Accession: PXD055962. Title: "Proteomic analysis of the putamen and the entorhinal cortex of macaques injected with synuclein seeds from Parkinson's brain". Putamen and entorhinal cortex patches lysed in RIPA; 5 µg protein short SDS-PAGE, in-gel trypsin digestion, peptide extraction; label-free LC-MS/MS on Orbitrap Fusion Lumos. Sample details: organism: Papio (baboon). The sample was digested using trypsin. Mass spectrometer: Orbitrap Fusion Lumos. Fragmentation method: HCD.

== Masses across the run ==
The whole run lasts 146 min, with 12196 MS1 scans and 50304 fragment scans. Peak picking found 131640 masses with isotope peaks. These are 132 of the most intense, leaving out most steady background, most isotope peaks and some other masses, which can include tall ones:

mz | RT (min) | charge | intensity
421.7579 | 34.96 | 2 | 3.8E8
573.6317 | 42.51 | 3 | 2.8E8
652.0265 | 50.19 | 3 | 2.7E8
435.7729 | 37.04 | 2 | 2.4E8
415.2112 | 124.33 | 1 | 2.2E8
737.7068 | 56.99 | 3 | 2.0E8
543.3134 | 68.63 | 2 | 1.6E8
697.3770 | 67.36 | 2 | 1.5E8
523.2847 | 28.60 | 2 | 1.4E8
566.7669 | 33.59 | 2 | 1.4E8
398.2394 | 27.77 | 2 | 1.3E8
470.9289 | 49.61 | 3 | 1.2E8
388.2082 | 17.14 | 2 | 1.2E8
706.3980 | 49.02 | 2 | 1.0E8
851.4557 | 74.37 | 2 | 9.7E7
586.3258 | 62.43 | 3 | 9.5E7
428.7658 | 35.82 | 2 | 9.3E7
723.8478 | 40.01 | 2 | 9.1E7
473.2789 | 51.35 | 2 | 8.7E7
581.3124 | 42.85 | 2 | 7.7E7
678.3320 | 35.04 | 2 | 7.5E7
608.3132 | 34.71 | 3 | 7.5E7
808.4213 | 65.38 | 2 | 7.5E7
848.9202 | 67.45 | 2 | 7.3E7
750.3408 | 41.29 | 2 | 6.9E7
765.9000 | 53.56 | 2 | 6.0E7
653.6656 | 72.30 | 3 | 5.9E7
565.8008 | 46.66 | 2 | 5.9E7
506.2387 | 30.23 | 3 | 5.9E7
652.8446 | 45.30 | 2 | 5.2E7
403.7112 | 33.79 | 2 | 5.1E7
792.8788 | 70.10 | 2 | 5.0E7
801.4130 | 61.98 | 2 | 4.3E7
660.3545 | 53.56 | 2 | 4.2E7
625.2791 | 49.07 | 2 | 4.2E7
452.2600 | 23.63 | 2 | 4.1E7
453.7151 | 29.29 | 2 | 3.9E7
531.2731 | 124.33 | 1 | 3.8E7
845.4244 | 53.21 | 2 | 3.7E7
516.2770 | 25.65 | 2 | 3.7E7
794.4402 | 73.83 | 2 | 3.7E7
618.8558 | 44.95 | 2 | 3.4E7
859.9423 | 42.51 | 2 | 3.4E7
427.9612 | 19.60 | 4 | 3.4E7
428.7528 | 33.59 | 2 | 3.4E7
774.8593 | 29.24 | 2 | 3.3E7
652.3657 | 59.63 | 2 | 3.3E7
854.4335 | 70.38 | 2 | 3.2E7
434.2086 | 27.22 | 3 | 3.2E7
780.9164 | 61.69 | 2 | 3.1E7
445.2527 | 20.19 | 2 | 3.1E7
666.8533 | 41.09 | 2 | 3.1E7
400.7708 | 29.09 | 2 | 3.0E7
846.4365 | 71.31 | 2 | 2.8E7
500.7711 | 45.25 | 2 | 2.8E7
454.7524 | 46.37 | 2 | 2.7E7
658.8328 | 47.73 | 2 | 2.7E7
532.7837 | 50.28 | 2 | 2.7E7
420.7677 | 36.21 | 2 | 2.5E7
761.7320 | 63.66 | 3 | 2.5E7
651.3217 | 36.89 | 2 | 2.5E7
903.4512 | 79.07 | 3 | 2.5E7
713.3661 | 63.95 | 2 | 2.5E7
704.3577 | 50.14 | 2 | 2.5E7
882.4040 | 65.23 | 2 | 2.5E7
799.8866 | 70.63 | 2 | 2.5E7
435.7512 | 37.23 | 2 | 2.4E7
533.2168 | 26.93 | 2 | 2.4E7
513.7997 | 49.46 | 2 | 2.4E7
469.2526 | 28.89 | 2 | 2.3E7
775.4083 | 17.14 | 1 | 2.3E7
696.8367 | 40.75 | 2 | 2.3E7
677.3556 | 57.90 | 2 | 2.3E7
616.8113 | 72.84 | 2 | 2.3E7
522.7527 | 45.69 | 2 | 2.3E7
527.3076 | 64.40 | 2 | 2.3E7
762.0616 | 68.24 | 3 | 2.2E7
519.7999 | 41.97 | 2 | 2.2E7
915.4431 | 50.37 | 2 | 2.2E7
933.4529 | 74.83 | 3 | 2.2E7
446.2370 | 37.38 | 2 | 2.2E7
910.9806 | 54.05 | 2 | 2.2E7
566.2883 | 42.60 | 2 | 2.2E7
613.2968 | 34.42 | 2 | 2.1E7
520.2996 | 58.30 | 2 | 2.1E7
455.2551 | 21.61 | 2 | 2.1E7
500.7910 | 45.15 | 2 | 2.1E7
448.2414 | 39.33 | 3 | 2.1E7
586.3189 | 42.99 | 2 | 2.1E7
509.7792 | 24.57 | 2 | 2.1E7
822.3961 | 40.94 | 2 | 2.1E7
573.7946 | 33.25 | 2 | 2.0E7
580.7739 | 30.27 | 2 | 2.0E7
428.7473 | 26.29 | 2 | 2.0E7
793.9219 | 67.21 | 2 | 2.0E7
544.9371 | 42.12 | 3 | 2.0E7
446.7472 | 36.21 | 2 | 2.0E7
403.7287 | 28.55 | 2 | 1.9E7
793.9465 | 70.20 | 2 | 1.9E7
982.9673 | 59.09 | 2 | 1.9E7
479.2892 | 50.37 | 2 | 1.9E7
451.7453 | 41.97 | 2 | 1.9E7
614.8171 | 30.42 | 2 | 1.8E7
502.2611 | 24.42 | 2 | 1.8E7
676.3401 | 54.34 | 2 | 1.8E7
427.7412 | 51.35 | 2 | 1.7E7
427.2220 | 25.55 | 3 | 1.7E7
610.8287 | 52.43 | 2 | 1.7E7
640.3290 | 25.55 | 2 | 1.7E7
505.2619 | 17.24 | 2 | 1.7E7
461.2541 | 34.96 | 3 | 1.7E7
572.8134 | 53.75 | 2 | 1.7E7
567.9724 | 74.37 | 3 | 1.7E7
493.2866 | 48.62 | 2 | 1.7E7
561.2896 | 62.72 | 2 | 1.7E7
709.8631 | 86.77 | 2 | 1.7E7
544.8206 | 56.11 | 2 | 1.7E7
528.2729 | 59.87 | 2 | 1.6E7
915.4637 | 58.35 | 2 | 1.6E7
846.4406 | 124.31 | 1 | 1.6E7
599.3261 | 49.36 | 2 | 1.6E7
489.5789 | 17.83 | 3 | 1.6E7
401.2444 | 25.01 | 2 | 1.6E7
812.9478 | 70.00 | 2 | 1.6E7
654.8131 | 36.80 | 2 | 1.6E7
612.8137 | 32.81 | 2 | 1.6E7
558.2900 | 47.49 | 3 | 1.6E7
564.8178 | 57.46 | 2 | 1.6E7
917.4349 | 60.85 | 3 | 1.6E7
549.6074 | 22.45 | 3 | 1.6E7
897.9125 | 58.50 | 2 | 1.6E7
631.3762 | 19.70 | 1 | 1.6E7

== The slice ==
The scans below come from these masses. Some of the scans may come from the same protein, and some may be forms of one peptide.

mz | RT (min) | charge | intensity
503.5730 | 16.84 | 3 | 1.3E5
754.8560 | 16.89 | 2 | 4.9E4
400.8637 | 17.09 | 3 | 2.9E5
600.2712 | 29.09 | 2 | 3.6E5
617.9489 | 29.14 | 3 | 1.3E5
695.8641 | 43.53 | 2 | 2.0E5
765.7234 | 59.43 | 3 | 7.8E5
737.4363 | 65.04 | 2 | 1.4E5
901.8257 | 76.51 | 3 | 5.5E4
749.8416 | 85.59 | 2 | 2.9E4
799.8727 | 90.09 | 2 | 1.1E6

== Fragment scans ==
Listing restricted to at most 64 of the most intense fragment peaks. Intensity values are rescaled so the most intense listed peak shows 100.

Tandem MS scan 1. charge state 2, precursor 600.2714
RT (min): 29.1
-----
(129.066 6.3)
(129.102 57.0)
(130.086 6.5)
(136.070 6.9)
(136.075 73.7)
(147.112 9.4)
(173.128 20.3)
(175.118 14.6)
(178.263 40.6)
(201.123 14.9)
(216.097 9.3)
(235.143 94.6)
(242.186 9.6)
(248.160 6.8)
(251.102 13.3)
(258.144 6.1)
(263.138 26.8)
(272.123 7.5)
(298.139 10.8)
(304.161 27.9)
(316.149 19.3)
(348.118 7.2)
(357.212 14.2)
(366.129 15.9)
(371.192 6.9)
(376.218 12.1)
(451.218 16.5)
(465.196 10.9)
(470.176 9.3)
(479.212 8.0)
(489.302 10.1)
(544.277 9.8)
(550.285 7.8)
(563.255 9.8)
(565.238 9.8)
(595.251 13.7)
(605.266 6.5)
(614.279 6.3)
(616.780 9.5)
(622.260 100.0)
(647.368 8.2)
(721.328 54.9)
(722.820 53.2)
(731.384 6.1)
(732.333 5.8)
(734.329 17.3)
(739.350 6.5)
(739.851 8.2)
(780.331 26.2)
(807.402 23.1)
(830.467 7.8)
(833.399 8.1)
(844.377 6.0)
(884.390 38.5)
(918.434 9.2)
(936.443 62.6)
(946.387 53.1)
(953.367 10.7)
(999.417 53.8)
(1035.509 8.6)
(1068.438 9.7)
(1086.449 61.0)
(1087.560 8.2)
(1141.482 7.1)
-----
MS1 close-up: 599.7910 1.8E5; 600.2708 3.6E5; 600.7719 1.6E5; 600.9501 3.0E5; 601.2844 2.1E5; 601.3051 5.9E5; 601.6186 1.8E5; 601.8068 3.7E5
Identified fragments: 175.12 = y1 +R; 304.16 = y2 +E; 565.24 = y4 +TC[+57.0215]; 622.26 = y5 +G; 721.33 = y6 +V; 884.39 = y7 +Y; 999.42 = y8 +D; 1086.45 = y9 +S; 201.12 = b2 +IS; 316.15 = b3 +D; 479.21 = b4 +Y; 1068.44 = y9-H2O; 298.14 = b3-H2O; 173.13 = a2; 451.22 = a4; 258.14 = int(VGT); 348.12 = int(SDY-H2O); 366.13 = int(SDY); 465.20 = int(SDYV); 136.08 = Imm-Y
Peptide: ISDYVGTC[+57.0215]ER - secure, 99%

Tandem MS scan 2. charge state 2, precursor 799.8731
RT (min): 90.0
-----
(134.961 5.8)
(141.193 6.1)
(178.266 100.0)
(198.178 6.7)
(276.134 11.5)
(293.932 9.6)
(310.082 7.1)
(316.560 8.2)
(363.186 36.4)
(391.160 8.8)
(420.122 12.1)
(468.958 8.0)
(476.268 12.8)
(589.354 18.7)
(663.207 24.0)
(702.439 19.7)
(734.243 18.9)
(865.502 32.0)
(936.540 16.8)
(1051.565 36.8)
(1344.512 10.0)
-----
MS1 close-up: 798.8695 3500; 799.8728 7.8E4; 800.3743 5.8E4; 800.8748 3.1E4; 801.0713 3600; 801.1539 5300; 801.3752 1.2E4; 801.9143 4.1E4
Identified fragments: 363.19 = y3 +SEK; 476.27 = y4 +L; 589.35 = y5 +L; 702.44 = y6 +I; 865.50 = y7 +Y; 936.54 = y8 +A; 1051.57 = y9 +D; 420.12 = b3 +C[+39.9949]EF; 663.21 = b5 +QD; 734.24 = b6 +A; 276.13 = int(FQ); 391.16 = int(FQD)
Peptide: C[+39.9949]EFQDAYILLSEK - favoured, 70%

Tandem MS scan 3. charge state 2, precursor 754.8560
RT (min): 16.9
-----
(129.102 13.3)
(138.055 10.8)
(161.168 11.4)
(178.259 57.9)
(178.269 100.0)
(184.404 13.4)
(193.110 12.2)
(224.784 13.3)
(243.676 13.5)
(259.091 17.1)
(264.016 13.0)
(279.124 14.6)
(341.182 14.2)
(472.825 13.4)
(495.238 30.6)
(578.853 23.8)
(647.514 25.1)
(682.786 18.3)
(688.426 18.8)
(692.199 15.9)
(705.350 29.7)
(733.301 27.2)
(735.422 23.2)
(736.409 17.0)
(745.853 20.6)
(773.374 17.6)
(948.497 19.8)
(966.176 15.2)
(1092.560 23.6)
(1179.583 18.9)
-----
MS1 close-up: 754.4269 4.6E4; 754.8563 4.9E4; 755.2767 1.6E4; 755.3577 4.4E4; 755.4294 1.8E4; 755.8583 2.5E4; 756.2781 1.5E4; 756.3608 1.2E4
Identified fragments: 948.50 = y9; 1092.56 = y11 +GS; 1179.58 = y12 +S; 259.09 = b2 +EE; 129.10 = y1-H2O; 745.85 = parent-H2O++
Peptide: EEASGSSVTADEAKK - probable, 90%

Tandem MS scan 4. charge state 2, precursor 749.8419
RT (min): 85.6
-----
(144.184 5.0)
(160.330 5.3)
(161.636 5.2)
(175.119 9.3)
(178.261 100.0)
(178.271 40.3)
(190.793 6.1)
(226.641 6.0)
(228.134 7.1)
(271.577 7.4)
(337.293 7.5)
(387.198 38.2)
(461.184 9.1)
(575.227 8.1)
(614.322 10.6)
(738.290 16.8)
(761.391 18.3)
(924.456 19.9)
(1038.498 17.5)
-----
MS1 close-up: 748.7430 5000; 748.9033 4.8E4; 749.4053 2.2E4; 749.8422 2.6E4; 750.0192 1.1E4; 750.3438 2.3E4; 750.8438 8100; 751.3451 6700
Identified fragments: 175.12 = y1 +R; 387.20 = y3 +PD; 614.32 = y5 +QV; 761.39 = y6 +F; 924.46 = y7 +Y; 1038.50 = y8 +N; 461.18 = b4; 575.23 = b5 +N; 738.29 = b6 +Y; 228.13 = int(QV)
Peptide: [-17.0265]-QAMFNYFQVPDR - secure, 99%

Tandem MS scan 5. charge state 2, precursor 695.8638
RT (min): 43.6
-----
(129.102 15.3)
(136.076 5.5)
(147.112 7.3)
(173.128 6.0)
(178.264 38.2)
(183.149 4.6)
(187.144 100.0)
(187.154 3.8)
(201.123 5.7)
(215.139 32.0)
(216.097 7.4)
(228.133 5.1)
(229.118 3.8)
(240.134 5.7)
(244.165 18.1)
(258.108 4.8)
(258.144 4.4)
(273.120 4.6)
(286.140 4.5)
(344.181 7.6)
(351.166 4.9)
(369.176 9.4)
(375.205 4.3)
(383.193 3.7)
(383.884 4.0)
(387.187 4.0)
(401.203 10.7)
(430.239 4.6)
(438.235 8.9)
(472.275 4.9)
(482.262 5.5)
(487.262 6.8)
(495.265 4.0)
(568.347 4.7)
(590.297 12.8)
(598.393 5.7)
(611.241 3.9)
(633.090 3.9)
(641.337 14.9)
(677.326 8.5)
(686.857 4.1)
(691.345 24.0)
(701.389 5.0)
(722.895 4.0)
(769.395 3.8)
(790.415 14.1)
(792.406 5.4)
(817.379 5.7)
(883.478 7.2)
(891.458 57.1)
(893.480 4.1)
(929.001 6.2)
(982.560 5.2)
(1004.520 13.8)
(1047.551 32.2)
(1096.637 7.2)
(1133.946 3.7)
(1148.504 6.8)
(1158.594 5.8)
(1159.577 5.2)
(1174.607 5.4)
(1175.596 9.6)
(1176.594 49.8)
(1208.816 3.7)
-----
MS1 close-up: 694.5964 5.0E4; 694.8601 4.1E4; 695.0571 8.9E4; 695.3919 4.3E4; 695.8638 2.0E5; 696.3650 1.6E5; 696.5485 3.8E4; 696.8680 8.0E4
Identified fragments: 147.11 = y1 +K; 244.17 = y2 +P; 375.21 = y3 +M; 590.30 = y5 +SQ; 691.35 = y6 +T; 790.42 = y7 +V; 891.46 = y8 +T; 1047.55 = y10 +GV; 1176.59 = y11 +E; 215.14 = b2 +TI; 344.18 = b3 +E; 401.20 = b4 +G; 129.10 = y1-H2O; 383.19 = b4-H2O; 482.26 = b5-H2O; 187.14 = a2; 686.86 = parent-H2O++; 173.13 = int(VT-CO); 201.12 = int(VT); 216.10 = int(SQ); 240.13 = int(GVT-H2O); 258.14 = int(GVT); 286.14 = int(EGV); 387.19 = int(EGVT)
Peptide: TIEGVTVTSQMPK - secure, 99%

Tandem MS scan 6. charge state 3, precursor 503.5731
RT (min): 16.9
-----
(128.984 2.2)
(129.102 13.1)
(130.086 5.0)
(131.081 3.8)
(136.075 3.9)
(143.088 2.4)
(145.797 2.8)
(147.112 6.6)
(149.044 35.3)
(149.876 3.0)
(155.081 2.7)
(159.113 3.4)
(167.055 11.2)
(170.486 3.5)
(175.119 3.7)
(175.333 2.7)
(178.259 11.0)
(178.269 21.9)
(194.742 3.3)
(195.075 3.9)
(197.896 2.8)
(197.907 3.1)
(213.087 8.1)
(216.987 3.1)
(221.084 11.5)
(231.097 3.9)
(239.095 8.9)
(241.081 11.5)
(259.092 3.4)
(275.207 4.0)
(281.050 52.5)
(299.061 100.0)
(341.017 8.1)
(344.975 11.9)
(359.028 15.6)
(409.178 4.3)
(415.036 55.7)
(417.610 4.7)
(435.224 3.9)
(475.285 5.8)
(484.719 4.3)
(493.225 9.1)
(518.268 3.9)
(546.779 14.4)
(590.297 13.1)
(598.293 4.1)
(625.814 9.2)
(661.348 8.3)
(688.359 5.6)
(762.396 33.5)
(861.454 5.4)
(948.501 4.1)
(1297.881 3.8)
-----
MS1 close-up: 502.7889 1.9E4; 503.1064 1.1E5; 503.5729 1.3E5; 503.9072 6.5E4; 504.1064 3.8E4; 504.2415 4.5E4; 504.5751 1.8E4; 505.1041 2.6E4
Identified fragments: 147.11 = y1 +K; 275.21 = y2 +K; 475.29 = y4 +EA; 661.35 = y6 +AD; 762.40 = y7 +T; 948.50 = y9 +SV; 518.27 = y10++ +S; 546.78 = y11++ +G; 590.30 = y12++ +S; 625.81 = y13++ +A; 259.09 = b2 +EE; 129.10 = y1-H2O; 130.09 = y1-NH3; 241.08 = b2-H2O; 231.10 = a2
Peptide: EEASGSSVTADEAKK - secure, 99%

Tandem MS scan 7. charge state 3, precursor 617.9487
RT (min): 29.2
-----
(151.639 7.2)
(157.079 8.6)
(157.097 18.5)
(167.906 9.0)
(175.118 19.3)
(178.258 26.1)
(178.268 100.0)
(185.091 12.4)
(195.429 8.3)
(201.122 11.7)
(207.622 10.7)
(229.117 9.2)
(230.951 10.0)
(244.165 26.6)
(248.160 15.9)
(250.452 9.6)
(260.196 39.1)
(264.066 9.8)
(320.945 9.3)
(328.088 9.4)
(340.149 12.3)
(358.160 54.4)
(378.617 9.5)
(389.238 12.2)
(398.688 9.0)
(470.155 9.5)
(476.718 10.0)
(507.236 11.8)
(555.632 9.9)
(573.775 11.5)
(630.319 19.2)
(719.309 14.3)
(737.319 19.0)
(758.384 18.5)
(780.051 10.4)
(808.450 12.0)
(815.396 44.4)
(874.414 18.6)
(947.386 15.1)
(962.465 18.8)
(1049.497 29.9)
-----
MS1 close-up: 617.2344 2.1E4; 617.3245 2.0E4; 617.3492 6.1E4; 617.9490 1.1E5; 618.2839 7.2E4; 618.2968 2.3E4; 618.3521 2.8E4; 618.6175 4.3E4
Identified fragments: 244.17 = y2 +PK; 874.41 = y8; 737.32 = b6; 719.31 = b6-H2O
Peptide: QHLENDPGSGEDTDIPK - uncertain, 60%

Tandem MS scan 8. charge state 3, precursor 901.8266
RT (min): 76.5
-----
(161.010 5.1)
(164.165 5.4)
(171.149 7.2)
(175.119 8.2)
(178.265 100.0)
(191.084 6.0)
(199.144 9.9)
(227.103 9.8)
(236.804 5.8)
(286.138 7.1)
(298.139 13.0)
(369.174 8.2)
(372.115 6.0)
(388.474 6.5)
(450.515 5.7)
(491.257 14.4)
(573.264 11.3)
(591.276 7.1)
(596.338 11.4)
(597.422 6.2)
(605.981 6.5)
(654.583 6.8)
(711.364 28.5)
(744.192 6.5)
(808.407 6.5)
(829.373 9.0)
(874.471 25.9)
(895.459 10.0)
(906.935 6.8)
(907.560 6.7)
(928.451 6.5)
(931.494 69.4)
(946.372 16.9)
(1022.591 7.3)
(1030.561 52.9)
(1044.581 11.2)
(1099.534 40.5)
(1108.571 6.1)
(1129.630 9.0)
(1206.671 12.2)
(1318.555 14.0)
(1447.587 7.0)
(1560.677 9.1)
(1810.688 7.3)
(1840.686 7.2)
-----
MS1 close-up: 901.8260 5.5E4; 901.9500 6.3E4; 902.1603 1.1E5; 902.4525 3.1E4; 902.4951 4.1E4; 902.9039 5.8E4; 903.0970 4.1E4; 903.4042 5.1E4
Identified fragments: 175.12 = y1 +R; 491.26 = y4 +TSQ; 874.47 = y8; 931.49 = y9 +G; 1030.56 = y10 +V; 1129.63 = y11 +V; 199.14 = b2 +VV; 907.56 = b9; 1022.59 = b10 +D; 1206.67 = b12 +PS; 171.15 = a2; 298.14 = int(PEA); 369.17 = int(PEAA); 596.34 = int(PQGSIL)
Peptide: VVIPQGSILDPSPEAAVVGGNVLTSQR - probable, 90%

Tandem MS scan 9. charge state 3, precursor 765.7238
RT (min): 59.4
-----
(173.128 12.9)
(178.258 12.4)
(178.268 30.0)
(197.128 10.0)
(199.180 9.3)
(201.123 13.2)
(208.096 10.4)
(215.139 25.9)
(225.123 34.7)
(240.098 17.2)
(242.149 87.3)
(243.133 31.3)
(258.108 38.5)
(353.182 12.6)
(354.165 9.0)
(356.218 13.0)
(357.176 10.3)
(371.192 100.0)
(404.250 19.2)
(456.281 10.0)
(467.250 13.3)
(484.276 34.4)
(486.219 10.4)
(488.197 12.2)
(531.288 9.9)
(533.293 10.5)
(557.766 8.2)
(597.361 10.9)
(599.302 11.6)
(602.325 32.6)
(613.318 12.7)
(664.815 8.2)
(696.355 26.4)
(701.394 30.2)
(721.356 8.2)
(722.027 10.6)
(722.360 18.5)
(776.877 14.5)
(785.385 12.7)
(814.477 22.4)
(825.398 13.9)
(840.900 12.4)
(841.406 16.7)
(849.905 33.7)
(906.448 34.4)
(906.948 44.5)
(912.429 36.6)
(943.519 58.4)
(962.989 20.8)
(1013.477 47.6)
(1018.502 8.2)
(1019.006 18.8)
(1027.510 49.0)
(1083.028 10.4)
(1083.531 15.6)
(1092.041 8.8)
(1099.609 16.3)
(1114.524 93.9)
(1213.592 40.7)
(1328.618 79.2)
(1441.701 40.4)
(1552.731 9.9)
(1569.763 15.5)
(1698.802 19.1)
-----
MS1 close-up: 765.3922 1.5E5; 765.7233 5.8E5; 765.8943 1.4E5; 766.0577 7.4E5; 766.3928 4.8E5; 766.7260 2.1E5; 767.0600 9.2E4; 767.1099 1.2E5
Identified fragments: 404.25 = y3 +KEK; 533.29 = y4 +E; 696.36 = y5 +Y; 825.40 = y6 +E; 912.43 = y7 +S; 1013.48 = y8 +T; 1114.52 = y9 +T; 557.77 = y9++; 1213.59 = y10 +V; 1328.62 = y11 +D; 664.82 = y11++; 1441.70 = y12 +L; 721.36 = y12++; 1569.76 = y13 +Q; 785.39 = y13++; 1698.80 = y14 +E; 849.91 = y14++; 906.45 = y15++ +I; 962.99 = y16++ +I; 1027.51 = y17++ +E; 242.15 = b2 +IQ; 371.19 = b3 +E; 484.28 = b4 +I; 597.36 = b5 +I; 1552.73 = y13-NH3; 776.88 = y13-NH3++; 840.90 = y14-H2O++; 1018.50 = y17-H2O++; 1019.01 = y17-NH3++; 1083.03 = y18-NH3++; 225.12 = b2-NH3; 353.18 = b3-H2O; 354.17 = b3-NH3; 467.25 = b4-NH3; 456.28 = a4; 173.13 = int(VT-CO); 201.12 = int(VT); 215.14 = int(EI-CO); 240.10 = int(QE-H2O); 243.13 = int(EI); 258.11 = int(QE); 356.22 = int(EII); 357.18 = int(QLD); 486.22 = int(EQLD); 841.41 = y14-H2O++ iso1; 906.95 = y15++ iso1; 1083.53 = y18-NH3++ iso1
Peptide: IQEIIEQLDVTTSEYEKEK - secure, 99%

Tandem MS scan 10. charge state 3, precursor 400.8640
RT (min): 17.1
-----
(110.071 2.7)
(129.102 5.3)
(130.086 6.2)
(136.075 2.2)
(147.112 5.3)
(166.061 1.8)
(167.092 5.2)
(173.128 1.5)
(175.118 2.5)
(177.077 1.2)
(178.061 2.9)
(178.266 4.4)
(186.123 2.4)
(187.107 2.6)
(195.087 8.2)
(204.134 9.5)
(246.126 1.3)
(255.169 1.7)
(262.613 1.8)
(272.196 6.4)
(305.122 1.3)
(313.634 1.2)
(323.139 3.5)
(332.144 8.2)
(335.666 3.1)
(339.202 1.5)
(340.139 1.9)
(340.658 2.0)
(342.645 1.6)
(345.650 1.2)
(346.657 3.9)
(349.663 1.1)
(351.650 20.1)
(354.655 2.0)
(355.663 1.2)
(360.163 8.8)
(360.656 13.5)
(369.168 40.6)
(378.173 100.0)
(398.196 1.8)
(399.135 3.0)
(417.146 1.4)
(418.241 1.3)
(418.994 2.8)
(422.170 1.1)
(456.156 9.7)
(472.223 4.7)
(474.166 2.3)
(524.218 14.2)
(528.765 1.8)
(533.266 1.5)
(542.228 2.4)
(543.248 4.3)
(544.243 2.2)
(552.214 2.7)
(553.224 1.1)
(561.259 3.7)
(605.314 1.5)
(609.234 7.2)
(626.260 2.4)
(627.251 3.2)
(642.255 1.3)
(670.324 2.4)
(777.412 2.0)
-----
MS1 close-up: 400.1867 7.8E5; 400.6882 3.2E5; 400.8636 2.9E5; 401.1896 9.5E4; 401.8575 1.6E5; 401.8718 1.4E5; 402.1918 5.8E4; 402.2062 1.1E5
Identified fragments: 175.12 = y1 +R; 418.24 = y3 +KD; 533.27 = y4 +D; 670.32 = y5 +H; 335.67 = y5++; 472.22 = y7++ +C[+57.0215]L; 528.77 = y8++ +I; 110.07 = Imm-H
Peptide: GSIC[+57.0215]LHDKDR - probable, 90%

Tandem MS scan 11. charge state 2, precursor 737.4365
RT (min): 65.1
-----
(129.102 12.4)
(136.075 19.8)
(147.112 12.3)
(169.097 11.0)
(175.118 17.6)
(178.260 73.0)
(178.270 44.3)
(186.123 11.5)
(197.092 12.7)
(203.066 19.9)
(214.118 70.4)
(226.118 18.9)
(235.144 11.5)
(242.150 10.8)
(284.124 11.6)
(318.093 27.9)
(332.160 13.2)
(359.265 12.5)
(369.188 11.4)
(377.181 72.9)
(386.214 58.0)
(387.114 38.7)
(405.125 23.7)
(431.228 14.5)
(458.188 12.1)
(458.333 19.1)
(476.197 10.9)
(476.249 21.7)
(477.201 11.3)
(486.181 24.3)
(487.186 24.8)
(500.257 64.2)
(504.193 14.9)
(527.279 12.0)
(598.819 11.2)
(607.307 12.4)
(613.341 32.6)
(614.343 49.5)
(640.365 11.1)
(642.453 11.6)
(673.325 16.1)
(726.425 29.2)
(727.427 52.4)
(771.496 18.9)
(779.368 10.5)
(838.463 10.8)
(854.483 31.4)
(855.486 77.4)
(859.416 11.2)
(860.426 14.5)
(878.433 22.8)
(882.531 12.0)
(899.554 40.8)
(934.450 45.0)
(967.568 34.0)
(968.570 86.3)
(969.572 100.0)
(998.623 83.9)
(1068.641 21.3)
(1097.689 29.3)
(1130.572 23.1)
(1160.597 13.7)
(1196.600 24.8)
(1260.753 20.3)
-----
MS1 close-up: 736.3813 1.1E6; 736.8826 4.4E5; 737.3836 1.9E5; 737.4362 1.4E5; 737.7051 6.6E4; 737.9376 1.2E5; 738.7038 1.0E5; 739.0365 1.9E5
Identified fragments: 147.11 = y1 +K; 359.27 = y3 +VI; 458.33 = y4 +V; 642.45 = y6 +AI; 771.50 = y7 +E; 899.55 = y8 +Q; 998.62 = y9 +V; 1097.69 = y10 +V; 1260.75 = y11 +Y; 214.12 = b2 +VN; 377.18 = b3 +Y; 476.25 = b4 +V; 129.10 = y1-H2O; 882.53 = y8-NH3; 197.09 = b2-NH3; 186.12 = a2; 136.08 = Imm-Y
Peptide: VNYVVQEAIVVIK - secure, 99%
Probable second peptide in the scan: SDDSVIQLLNPNR (2+), giving 175.12 = y1; 203.07 = b2; 318.09 = b3; 386.21 = y3; 405.13 = b4; 500.26 = y4; 504.19 = b5; 613.34 = y5; 726.43 = y6; 854.48 = y7; 967.57 = y8

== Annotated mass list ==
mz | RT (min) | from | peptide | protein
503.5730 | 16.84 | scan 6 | EEASGSSVTADEAKK | XRCC5
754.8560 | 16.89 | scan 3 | EEASGSSVTADEAKK | XRCC5
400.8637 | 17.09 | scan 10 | GSIC[+57.0215]LHDKDR | MBLAC2
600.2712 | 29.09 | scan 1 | ISDYVGTC[+57.0215]ER | MBLAC2
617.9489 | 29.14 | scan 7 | QHLENDPGSGEDTDIPK (uncertain) | TXNL1, if the peptide is right
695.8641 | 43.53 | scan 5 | TIEGVTVTSQMPK | AP3M2
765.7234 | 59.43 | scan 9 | IQEIIEQLDVTTSEYEKEK | 60 kDa heat shock protein, mitochondrial (A0A2I3MCE5)
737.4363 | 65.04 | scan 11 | VNYVVQEAIVVIK | a variant or close relative of AP2B1
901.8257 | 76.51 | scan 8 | VVIPQGSILDPSPEAAVVGGNVLTSQR | OPLAH
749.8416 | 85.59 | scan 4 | [-17.0265]-QAMFNYFQVPDR | NAGK
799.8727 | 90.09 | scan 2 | C[+39.9949]EFQDAYILLSEK (uncertain) | 60 kDa heat shock protein, mitochondrial (A0A2I3MCE5), if the peptide is right

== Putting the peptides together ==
- Scans 1 and 10: 2 peptides of Acyl-coenzyme A thioesterase MBLAC2 (MBLAC2, A0A096N277, Papio anubis). These scans cover residues 173-182 and 205-214 of its 279 residues.